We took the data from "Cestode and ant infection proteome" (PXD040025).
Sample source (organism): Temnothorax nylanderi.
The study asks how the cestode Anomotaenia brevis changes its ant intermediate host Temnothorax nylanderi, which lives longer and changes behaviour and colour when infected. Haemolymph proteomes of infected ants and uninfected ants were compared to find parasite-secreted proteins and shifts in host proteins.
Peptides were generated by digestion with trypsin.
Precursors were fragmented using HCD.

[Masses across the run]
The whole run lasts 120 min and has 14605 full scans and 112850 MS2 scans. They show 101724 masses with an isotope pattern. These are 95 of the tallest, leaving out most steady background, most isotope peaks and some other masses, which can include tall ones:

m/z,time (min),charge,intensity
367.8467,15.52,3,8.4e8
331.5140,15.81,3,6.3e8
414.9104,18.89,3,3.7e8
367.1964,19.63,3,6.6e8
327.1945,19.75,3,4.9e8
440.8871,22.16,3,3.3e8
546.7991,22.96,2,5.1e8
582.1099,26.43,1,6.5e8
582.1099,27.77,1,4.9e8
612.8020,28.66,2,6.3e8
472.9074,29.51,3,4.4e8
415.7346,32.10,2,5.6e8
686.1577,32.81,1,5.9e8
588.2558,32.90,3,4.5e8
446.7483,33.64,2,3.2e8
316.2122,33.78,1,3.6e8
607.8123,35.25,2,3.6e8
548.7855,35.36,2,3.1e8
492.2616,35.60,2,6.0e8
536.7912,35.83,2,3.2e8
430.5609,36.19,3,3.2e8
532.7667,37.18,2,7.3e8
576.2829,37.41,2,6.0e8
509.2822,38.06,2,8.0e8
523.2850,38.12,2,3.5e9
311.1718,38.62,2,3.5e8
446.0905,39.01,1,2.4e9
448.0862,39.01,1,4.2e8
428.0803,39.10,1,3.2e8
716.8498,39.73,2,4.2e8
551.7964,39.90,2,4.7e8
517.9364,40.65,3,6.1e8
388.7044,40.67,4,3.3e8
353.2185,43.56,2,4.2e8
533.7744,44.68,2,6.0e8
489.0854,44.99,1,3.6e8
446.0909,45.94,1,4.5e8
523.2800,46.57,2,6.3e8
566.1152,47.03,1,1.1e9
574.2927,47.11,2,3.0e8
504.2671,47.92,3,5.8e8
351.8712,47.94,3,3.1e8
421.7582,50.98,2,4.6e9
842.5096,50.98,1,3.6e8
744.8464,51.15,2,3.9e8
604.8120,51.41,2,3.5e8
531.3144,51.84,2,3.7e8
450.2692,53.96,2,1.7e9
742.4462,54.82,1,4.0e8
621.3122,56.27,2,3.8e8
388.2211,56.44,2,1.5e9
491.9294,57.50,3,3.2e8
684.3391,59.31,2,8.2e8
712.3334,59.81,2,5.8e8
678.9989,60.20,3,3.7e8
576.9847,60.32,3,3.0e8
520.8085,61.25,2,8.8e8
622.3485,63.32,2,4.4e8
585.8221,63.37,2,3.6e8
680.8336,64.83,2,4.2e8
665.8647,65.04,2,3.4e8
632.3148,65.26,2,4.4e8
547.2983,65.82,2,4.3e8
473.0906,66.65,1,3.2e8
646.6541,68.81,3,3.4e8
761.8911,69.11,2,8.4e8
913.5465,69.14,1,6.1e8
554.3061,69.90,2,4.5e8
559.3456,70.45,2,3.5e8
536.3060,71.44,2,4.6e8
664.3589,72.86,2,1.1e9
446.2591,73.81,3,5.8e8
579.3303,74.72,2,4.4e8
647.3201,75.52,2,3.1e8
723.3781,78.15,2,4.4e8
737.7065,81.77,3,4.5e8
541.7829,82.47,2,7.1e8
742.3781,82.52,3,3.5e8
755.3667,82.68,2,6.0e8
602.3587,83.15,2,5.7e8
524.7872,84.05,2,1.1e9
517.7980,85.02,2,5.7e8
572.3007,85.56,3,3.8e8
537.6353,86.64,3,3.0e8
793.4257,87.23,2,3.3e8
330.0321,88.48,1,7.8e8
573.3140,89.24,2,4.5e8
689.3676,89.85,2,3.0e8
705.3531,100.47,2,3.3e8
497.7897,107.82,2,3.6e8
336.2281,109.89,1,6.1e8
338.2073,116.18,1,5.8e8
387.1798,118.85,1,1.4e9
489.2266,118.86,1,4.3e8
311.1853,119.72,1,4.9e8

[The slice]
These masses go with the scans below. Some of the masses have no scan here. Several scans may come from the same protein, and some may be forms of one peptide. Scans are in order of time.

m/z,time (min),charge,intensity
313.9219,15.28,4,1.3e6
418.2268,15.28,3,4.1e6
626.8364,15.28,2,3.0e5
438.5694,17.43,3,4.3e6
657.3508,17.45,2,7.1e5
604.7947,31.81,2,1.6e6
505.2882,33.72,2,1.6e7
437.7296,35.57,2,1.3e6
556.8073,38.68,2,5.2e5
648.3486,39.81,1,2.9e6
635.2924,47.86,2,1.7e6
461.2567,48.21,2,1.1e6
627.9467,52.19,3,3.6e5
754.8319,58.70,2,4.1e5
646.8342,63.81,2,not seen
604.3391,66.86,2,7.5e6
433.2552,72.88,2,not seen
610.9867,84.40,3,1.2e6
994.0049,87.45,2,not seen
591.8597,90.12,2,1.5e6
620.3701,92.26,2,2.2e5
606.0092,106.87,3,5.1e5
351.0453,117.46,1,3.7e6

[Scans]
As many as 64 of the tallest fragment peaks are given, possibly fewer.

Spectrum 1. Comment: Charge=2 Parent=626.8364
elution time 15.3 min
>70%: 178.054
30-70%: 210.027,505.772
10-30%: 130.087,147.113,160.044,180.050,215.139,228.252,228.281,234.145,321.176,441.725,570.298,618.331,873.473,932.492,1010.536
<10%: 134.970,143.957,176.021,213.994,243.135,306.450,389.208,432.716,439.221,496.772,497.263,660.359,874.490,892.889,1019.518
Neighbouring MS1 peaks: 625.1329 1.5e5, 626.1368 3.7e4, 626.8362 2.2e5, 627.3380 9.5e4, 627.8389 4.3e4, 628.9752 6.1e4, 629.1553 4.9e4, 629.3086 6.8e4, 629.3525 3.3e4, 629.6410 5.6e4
Fragment annotation:
  147.113 y1
  234.145 y2
  321.176 y3
  660.359 y6
  873.473 y8
  1010.536 y9
  505.772 y9++
  570.298 y10++
  243.135 b2
  932.492 b8
  1019.518 b9
  130.087 y1-NH3
  496.772 y9-H2O++
  497.263 y9-NH3++
  215.139 a2
  618.331 prec-NH3++
Best candidate: IEHGRPIESSK
Confidence in the match: 99%
Next best: none
Protein: Ras-related protein Rab-1A (LOC112454287, A0A6J1PNR2, Temnothorax curvispinosus)

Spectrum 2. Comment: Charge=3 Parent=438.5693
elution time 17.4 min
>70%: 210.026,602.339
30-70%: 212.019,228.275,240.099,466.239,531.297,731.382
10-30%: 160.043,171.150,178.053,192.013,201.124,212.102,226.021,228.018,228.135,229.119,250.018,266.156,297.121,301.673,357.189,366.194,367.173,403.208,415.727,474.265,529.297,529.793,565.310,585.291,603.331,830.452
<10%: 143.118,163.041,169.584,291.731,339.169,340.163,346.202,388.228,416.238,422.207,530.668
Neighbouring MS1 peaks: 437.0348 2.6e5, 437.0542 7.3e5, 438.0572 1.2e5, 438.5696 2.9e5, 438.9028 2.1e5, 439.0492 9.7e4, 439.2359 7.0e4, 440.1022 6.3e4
Fragment annotation:
  531.297 y5
  266.156 y5++
  602.339 y6
  301.673 y6++
  731.382 y7
  366.194 y7++
  830.452 y8
  415.727 y8++
  529.297 y11++
  357.189 y7-H2O++
  240.099 b2-NH3
  297.121 b3-NH3
  367.173 b4-H2O
  466.239 b5-H2O
  565.310 b6-H2O
  201.124 int(VE-CO)
  228.135 int(GAV)
  229.119 int(VE)
Best candidate: QQGAVVEAGGNRK
Confidence in the match: 90%
Next best: none
Protein: Retinal dehydrogenase 1 (LOC112466441, A0A6J1R7W2, Temnothorax curvispinosus)

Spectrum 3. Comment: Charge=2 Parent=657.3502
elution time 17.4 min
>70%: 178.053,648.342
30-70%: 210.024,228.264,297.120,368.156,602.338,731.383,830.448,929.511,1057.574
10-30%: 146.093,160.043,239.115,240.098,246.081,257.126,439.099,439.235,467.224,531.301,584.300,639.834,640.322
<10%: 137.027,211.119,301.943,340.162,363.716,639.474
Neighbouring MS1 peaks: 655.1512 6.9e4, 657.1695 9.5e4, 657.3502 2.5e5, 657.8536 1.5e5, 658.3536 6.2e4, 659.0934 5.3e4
The same neutral mass as scan 2, in a different charge state and at about the same time. Recurring here: that scan's y5, y6, y7 and y8.
Fragment annotation:
  531.301 y5
  602.338 y6
  731.383 y7
  830.448 y8
  929.511 y9
  1057.574 y11
  257.126 b2
  584.300 b12++
  239.115 b2-H2O
  240.098 b2-NH3
  297.120 b3-NH3
  368.156 b4-NH3
  467.224 b5-NH3
  648.342 prec-H2O++
Best candidate: QQGAVVEAGGNRK
Confidence in the match: 99%
Next best: none
Protein: Retinal dehydrogenase 1 (LOC112466441, A0A6J1R7W2, Temnothorax curvispinosus)

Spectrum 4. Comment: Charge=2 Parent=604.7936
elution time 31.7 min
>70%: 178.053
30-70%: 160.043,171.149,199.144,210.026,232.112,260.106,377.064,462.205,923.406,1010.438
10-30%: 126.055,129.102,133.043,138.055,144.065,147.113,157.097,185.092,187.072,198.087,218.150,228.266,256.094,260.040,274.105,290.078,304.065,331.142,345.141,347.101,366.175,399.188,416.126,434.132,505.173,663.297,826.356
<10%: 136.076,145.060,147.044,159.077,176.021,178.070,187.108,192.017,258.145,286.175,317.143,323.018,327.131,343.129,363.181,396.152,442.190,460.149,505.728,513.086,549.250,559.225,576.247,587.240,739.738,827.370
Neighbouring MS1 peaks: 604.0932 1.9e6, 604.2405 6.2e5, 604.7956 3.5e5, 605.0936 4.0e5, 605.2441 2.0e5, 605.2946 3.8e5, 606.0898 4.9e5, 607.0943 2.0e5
Fragment annotation:
  147.113 y1
  218.150 y2
  549.250 y5
  663.297 y6
  826.356 y7
  923.406 y8
  462.205 y8++
  1010.438 y9
  505.728 y9++
  199.144 b2
  286.175 b3
  129.102 y1-H2O
  171.149 a2
  136.076 imm. Y
Best candidate: VVSPYNSEDAK
Confidence in the match: 99%
Next best: none
Protein: Pyruvate dehydrogenase E1 component subunit beta (LOC112452136, A0A6J1PFE7, Temnothorax curvispinosus)

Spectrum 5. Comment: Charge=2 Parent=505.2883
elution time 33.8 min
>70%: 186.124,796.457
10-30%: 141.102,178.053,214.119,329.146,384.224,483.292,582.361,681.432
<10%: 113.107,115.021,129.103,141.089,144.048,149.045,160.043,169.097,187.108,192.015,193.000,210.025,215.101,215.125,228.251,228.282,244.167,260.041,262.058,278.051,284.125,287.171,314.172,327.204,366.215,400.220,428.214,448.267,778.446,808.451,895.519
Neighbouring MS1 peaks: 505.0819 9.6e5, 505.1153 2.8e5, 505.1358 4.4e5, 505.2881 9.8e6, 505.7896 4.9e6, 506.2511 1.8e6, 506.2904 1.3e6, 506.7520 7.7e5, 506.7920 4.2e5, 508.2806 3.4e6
Fragment annotation: -
Best candidate: unassigned

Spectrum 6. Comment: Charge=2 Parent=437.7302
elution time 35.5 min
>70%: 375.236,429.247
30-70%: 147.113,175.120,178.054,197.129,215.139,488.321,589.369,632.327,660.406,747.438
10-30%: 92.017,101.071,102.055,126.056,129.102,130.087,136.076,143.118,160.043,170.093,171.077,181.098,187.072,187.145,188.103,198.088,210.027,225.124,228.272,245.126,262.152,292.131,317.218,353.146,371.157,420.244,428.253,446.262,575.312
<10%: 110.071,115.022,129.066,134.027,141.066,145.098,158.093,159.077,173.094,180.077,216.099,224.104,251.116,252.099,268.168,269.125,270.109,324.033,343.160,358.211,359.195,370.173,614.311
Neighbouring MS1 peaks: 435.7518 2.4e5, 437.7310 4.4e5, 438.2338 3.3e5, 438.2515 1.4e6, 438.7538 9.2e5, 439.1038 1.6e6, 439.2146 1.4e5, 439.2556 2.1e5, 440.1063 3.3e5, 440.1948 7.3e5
Fragment annotation:
  147.113 y1
  317.218 y3
  446.262 y4
  575.312 y5
  632.327 y6
  129.102 y1-H2O
  130.087 y1-NH3
  428.253 y4-H2O
  614.311 y6-H2O
  225.124 b2-H2O
  102.055 a1
  215.139 a2
Best candidate: ELGEEGLK
Confidence in the match: 90%
Next best: none
Protein: Retinal dehydrogenase 1 (LOC112466441, A0A6J1R7W2, Temnothorax curvispinosus)
Looks chimeric with: QSATILSR, 2+, precursor 438.25. Ions: y1 175.120, b2 216.099, y2 262.152, y3 375.236, y4 488.321, y5 589.369, y6 660.406, y7 747.438

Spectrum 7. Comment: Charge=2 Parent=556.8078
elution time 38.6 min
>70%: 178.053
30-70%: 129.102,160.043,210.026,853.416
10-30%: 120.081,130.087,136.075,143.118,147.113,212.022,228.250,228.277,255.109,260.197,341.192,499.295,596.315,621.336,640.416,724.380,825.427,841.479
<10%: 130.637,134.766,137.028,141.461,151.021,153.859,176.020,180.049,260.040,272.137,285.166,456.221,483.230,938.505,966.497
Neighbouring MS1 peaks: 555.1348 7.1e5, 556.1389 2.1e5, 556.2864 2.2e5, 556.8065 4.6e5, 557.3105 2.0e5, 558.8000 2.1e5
Fragment annotation:
  147.113 y1
  260.197 y2
  841.479 y7
  499.295 y8++
  272.137 b2
  483.230 b4
  596.315 b5
  724.380 b6
  853.416 b7
  966.497 b8
  129.102 y1-H2O
  130.087 y1-NH3
  255.109 b2-NH3
  341.192 a3
  825.427 a7
  938.505 a8
Best candidate: DRPNIQELK
Confidence in the match: 99%
Next best: none
Protein: Enoyl-[acyl-carrier-protein] reductase, mitochondrial (LOC112458247, A0A6J1Q849, Temnothorax curvispinosus)

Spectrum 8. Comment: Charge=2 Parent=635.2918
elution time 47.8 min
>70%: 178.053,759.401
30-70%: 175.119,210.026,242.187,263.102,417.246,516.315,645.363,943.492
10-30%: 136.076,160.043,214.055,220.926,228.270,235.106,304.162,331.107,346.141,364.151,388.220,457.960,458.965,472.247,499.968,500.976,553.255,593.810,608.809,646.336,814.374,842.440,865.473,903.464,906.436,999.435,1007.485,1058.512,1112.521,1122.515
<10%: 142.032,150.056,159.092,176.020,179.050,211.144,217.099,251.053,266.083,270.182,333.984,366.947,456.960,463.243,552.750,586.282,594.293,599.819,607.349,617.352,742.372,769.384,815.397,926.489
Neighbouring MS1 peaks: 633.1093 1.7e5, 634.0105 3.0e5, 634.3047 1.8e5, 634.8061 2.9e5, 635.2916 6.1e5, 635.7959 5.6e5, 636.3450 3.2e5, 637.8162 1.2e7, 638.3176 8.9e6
Fragment annotation:
  175.119 y1
  304.162 y2
  417.246 y3
  516.315 y4
  645.363 y5
  759.401 y6
  906.436 y7
  1007.485 y8
  1122.515 y9
  263.102 b2
  364.151 b3
  742.372 y6-NH3
  842.440 y7-CH4SO
  943.492 y8-CH4SO
  1058.512 y9-CH4SO
  552.750 y9-H2O++
  346.141 b3-H2O
  235.106 a2
Best candidate: FDTM(ox)NEVIER
Confidence in the match: 99%
Next best: none
Protein: Retinal dehydrogenase 1 (LOC112466441, A0A6J1R7W2, Temnothorax curvispinosus)

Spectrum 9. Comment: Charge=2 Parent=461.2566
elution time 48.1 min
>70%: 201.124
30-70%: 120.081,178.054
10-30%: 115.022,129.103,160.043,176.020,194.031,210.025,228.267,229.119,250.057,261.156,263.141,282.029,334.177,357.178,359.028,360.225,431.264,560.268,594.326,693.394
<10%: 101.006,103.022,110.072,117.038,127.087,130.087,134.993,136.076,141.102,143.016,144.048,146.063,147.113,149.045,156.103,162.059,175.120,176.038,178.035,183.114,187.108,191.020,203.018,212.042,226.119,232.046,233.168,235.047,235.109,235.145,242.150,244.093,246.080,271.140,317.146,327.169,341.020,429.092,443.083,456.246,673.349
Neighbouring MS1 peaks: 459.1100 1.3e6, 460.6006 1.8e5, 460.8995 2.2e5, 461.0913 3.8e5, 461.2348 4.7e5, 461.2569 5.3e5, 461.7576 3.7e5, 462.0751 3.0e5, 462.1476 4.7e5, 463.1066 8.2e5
Fragment annotation:
  147.113 y1
  261.156 y2
  360.225 y3
  431.264 y4
  594.326 y5
  693.394 y6
  229.119 b2
  129.103 y1-H2O
  130.087 y1-NH3
  201.124 a2
  334.177 int(VYA)
  136.076 imm. Y
Best candidate: DIVYAVNK
Confidence in the match: 99%
Next best: none
Protein: Pyruvate dehydrogenase E1 component subunit beta (LOC112452136, A0A6J1PFE7, Temnothorax curvispinosus)

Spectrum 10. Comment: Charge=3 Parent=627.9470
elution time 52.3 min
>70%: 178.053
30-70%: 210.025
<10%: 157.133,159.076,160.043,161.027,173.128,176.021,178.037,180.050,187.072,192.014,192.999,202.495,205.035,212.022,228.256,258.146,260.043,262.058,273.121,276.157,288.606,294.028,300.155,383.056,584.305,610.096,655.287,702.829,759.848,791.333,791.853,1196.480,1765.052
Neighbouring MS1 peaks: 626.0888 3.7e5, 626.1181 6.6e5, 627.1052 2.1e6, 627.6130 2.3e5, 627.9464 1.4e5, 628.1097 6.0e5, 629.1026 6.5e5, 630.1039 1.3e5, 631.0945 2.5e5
Fragment annotation:
  276.157 y2
  1196.480 y9
  655.287 y10++
  791.333 y13++
  187.072 b2
  300.155 b3
  258.146 y2-H2O
  159.076 a2
Best candidate: DALNSALDEEM(ox)ERDEK isolated at M+1
Confidence in the match: 90%
Next best: none
Protein: Pyruvate dehydrogenase E1 component subunit beta (LOC112452136, A0A6J1PFE7, Temnothorax curvispinosus)

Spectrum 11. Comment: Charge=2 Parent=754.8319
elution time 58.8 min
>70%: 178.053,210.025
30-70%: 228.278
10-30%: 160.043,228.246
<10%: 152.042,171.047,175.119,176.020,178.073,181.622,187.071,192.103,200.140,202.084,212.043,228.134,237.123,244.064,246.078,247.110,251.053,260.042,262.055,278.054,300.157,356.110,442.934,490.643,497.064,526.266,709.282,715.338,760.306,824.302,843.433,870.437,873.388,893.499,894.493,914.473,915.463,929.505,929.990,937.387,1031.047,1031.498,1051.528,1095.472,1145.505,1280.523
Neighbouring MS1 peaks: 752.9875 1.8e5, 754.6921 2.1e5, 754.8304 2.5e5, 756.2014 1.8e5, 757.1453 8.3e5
Fragment annotation:
  175.119 y1
  709.282 y5
  824.302 y6
  937.387 y7
  1095.472 y9
  187.071 b2
  300.157 b3
  760.306 y6-CH4SO
  1145.505 y10-CH4SO
Best candidate: DALNSALDEEM(ox)ER
Confidence in the match: 90%
Next best: none
Protein: Pyruvate dehydrogenase E1 component subunit beta (LOC112452136, A0A6J1PFE7, Temnothorax curvispinosus)

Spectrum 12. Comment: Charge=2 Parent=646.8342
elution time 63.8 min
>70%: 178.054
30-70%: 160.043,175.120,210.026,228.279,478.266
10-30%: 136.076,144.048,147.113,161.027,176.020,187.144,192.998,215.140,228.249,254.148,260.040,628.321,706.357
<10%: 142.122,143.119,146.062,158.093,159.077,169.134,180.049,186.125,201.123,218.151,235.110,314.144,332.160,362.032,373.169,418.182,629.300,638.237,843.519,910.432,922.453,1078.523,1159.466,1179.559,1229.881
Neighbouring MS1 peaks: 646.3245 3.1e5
Fragment annotation:
  147.113 y1
  218.151 y2
  478.266 y4
  706.357 y6
  1078.523 y10
  1179.559 y11
  215.140 b2
  201.123 y2-NH3
  254.148 b3-H2O
  187.144 a2
  332.160 int(PYA)
  373.169 int(TGVD)
  136.076 imm. Y
Best candidate: ITGVDTPMPYAK
Confidence in the match: 90%
Next best: none
Protein: Pyruvate dehydrogenase E1 component subunit beta (LOC112452136, A0A6J1PFE7, Temnothorax curvispinosus)

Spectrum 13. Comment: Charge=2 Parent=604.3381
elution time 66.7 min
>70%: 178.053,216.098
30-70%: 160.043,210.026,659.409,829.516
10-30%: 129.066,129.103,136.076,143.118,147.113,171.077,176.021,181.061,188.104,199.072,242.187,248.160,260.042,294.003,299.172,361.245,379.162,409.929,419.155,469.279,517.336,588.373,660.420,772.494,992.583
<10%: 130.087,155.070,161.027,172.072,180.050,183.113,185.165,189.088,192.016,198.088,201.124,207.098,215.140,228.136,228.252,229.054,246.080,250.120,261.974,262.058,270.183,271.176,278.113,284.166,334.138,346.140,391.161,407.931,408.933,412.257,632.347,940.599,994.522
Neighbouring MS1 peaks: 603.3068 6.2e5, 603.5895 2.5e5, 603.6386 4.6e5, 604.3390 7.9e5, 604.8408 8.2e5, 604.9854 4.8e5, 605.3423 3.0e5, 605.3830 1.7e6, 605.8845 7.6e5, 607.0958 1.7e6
Fragment annotation:
  147.113 y1
  248.160 y2
  361.245 y3
  517.336 y5
  588.373 y6
  659.409 y7
  772.494 y8
  829.516 y9
  992.583 y10
  216.098 b2
  379.162 b3
  129.103 y1-H2O
  130.087 y1-NH3
  198.088 b2-H2O
  199.072 b2-NH3
  419.155 b4-NH3
  188.104 a2
  129.066 int(AG)
  215.140 int(IT)
  228.136 int(AGV)
  250.120 int(NY-CO)
  270.183 int(GVI)
  278.113 int(NY)
  299.172 int(AAGV)
  136.076 imm. Y
Best candidate: TNYGLAAGVITK
Confidence in the match: 99%
Next best: none
Protein: Retinal dehydrogenase 1 (LOC112466441, A0A6J1R7W2, Temnothorax curvispinosus)

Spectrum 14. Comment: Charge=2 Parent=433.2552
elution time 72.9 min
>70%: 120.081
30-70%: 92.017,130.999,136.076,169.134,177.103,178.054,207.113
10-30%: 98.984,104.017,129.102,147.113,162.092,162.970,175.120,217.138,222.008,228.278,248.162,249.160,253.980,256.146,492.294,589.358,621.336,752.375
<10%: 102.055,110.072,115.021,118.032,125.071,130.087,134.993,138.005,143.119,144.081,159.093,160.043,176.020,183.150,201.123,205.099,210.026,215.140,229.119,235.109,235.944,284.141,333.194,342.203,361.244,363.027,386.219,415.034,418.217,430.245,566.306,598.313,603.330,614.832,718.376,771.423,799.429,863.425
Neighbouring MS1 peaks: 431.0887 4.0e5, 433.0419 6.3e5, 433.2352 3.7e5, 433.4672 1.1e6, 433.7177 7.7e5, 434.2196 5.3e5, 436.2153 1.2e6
Fragment annotation:
  147.113 y1
  248.162 y2
  361.244 y3
  589.358 y5
  129.102 y1-H2O
  130.087 y1-NH3
  249.160 a2
  136.076 imm. Y
Best candidate: YILDLTK
Confidence in the match: 90%
Next best: none
Protein: Enoyl-[acyl-carrier-protein] reductase, mitochondrial (LOC112458247, A0A6J1Q849, Temnothorax curvispinosus)

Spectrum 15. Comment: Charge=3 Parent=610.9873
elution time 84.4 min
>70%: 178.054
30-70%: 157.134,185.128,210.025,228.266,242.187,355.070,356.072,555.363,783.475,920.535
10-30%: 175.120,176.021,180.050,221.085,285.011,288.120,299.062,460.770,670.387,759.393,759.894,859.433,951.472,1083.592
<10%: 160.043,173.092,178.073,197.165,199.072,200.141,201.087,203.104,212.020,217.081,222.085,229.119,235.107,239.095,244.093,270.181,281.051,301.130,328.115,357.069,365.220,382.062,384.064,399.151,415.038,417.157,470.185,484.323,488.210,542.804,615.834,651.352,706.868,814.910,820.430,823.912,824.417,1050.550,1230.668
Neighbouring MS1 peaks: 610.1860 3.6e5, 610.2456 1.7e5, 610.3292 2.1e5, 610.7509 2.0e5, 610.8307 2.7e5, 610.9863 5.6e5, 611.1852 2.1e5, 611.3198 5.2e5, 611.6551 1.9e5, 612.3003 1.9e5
Fragment annotation:
  175.120 y1
  484.323 y4
  555.363 y5
  670.387 y6
  783.475 y7
  920.535 y8
  460.770 y8++
  1083.592 y9
  1230.668 y10
  615.834 y10++
  651.352 y11++
  759.393 y13++
  823.912 y14++
  859.433 y15++
  185.128 b2
  706.868 y12-H2O++
  814.910 y14-H2O++
  157.134 a2
  288.120 int(AES)
  759.894 y13++ 13C
  824.417 y14++ 13C
Best candidate: IAESEAFYHLDAPVIR
Confidence in the match: 99%
Next best: none
Protein: Pyruvate dehydrogenase E1 component subunit beta (LOC112452136, A0A6J1PFE7, Temnothorax curvispinosus)

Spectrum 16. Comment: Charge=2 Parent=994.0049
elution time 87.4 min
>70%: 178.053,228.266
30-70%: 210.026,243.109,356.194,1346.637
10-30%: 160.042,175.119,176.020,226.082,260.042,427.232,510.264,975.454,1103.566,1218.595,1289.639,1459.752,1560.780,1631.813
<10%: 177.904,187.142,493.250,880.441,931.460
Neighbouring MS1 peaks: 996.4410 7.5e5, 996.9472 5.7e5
Fragment annotation:
  175.119 y1
  1103.566 y9
  1218.595 y10
  1289.639 y11
  1346.637 y12
  1459.752 y13
  1560.780 y14
  1631.813 y15
  243.109 b2
  356.194 b3
  427.232 b4
  226.082 b2-NH3
  510.264 b5-H2O
Best candidate: NQLATLGADQ(deam)VLTEEEVR
Confidence in the match: 90%
Next best: none
Protein: Enoyl-[acyl-carrier-protein] reductase, mitochondrial (LOC112458247, A0A6J1Q849, Temnothorax curvispinosus)

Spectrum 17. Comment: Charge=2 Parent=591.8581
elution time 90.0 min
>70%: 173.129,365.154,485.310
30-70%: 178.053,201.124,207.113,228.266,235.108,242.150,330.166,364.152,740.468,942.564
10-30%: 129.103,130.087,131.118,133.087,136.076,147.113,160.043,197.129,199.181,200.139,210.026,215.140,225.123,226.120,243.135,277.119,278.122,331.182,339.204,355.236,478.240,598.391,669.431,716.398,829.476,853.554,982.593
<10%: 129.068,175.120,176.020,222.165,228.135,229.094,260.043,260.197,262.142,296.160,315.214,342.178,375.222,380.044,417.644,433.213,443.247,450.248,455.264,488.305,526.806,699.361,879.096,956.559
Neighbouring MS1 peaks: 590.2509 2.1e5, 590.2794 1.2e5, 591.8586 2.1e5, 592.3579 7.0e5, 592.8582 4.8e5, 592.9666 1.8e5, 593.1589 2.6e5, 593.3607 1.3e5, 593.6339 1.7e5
Fragment annotation:
  147.113 y1
  260.197 y2
  485.310 y4
  598.391 y5
  669.431 y6
  740.468 y7
  853.554 y8
  982.593 y9
  201.124 b2
  330.166 b3
  443.247 b4
  129.103 y1-H2O
  130.087 y1-NH3
  173.129 a2
  339.204 int(LPQ)
Best candidate: SLEIAALPQIK
Confidence in the match: 99%
Next best: none
Protein: Pyruvate dehydrogenase E1 component subunit beta (LOC112452136, A0A6J1PFE7, Temnothorax curvispinosus)
Looks chimeric with: IQLINNLLDK, 2+, precursor 592.36. Ions: b2 242.150, y2 262.142, b3 355.236, y3 375.222, y4 488.305, y6 716.398, y7 829.476, y8 942.564

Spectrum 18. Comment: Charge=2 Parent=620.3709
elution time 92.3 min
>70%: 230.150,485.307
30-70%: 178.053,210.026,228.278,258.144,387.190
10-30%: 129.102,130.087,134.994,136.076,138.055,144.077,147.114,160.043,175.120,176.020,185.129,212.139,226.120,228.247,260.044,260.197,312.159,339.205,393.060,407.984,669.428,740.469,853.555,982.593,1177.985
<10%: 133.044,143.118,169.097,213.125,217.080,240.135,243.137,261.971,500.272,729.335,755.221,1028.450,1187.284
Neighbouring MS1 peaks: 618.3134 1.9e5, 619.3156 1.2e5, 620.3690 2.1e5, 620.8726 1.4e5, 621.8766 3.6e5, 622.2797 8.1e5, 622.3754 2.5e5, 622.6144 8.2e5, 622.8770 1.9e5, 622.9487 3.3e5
Relative to scan 17, the neutral mass is about 57.03 Da heavier. Shared peaks include that scan's y1, y2, y4, y6, y7, y8 and y9. Shifted by that mass: that scan's b2 to 258.144, b3 to 387.190, b4 to 500.272.
Fragment annotation:
  147.114 y1
  260.197 y2
  485.307 y4
  669.428 y6
  740.469 y7
  853.555 y8
  982.593 y9
  258.144 b2
  387.190 b3
  500.272 b4
  129.102 y1-H2O
  130.087 y1-NH3
  240.135 b2-H2O
  230.150 a2
  185.129 int(IA)
  226.120 int(PQ)
  243.137 int(LE)
  339.205 int(LPQ)
Best candidate: (cam)-SLEIAALPQIK
Confidence in the match: 70%
Next best: none
Protein: Pyruvate dehydrogenase E1 component subunit beta (LOC112452136, A0A6J1PFE7, Temnothorax curvispinosus), if the peptide is right

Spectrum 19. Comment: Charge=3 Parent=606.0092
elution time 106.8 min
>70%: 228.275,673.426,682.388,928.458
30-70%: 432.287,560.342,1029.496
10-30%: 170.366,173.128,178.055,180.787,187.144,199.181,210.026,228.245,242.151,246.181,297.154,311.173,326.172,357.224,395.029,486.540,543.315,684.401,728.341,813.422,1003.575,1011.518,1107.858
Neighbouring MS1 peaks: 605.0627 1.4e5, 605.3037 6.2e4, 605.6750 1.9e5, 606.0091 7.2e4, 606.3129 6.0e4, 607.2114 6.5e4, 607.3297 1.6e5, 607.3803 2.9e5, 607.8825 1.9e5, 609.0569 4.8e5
Fragment annotation:
  246.181 y2
  173.128 y3++
  432.287 y4
  560.342 y5
  673.426 y6
  357.224 b3
  682.388 b6
  813.422 b7
  928.458 b8
  1029.496 b9
  543.315 y5-NH3
  242.151 int(IQ)
  326.172 int(PLD)
Best candidate: SLRPLDMDTIIQSVVK isolated at M+1
Confidence in the match: 99%
Next best: none
Protein: Pyruvate dehydrogenase E1 component subunit beta (LOC112452136, A0A6J1PFE7, Temnothorax curvispinosus)

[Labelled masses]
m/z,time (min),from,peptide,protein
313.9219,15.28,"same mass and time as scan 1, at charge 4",IEHGRPIESSK,Ras-related protein Rab-1A (A0A6J1PNR2)
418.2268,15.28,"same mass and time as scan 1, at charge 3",IEHGRPIESSK,Ras-related protein Rab-1A (A0A6J1PNR2)
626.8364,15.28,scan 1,IEHGRPIESSK,Ras-related protein Rab-1A (A0A6J1PNR2)
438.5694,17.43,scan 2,QQGAVVEAGGNRK,Retinal dehydrogenase 1 (A0A6J1R7W2)
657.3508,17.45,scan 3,QQGAVVEAGGNRK,Retinal dehydrogenase 1 (A0A6J1R7W2)
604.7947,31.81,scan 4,VVSPYNSEDAK,Pyruvate dehydrogenase E1 component subunit beta (A0A6J1PFE7)
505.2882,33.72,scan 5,unlabelled,-
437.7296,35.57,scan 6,ELGEEGLK,Retinal dehydrogenase 1 (A0A6J1R7W2)
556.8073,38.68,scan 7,DRPNIQELK,"Enoyl-[acyl-carrier-protein] reductase, mitochondrial (A0A6J1Q849)"
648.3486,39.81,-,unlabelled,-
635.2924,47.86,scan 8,FDTM(ox)NEVIER,Retinal dehydrogenase 1 (A0A6J1R7W2)
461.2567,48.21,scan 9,DIVYAVNK,Pyruvate dehydrogenase E1 component subunit beta (A0A6J1PFE7)
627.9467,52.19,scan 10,DALNSALDEEM(ox)ERDEK isolated at M+1,Pyruvate dehydrogenase E1 component subunit beta (A0A6J1PFE7)
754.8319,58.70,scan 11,DALNSALDEEM(ox)ER,Pyruvate dehydrogenase E1 component subunit beta (A0A6J1PFE7)
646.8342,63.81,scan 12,ITGVDTPMPYAK,Pyruvate dehydrogenase E1 component subunit beta (A0A6J1PFE7)
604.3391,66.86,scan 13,TNYGLAAGVITK,Retinal dehydrogenase 1 (A0A6J1R7W2)
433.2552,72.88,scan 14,YILDLTK,"Enoyl-[acyl-carrier-protein] reductase, mitochondrial (A0A6J1Q849)"
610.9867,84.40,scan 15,IAESEAFYHLDAPVIR,Pyruvate dehydrogenase E1 component subunit beta (A0A6J1PFE7)
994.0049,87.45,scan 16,NQLATLGADQ(deam)VLTEEEVR,"Enoyl-[acyl-carrier-protein] reductase, mitochondrial (A0A6J1Q849)"
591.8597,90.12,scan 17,SLEIAALPQIK,Pyruvate dehydrogenase E1 component subunit beta (A0A6J1PFE7)
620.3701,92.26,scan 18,(cam)-SLEIAALPQIK (uncertain),"Pyruvate dehydrogenase E1 component subunit beta (A0A6J1PFE7), if the peptide is right"
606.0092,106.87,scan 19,SLRPLDMDTIIQSVVK isolated at M+1,Pyruvate dehydrogenase E1 component subunit beta (A0A6J1PFE7)
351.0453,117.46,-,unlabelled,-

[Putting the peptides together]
- Scans 2, 3, 6, 8 and 13: 4 peptides of Retinal dehydrogenase 1 (LOC112466441, A0A6J1R7W2, Temnothorax curvispinosus). These scans cover residues 351-363, 399-408, 412-423 and 465-472 of its 488 residues.
- Scans 4, 9, 10, 11, 12, 15, 17 and 19: 8 peptides of Pyruvate dehydrogenase E1 component subunit beta (LOC112452136, A0A6J1PFE7, Temnothorax curvispinosus). These scans cover residues 29-44, 166-176, 262-277 and 301-347 of its 353 residues. Scan 18 may belong here too.
- Scans 7, 14 and 16: 3 peptides of Enoyl-[acyl-carrier-protein] reductase, mitochondrial (LOC112458247, A0A6J1Q849, Temnothorax curvispinosus). These scans cover residues 220-246 and 374-380 of its 381 residues.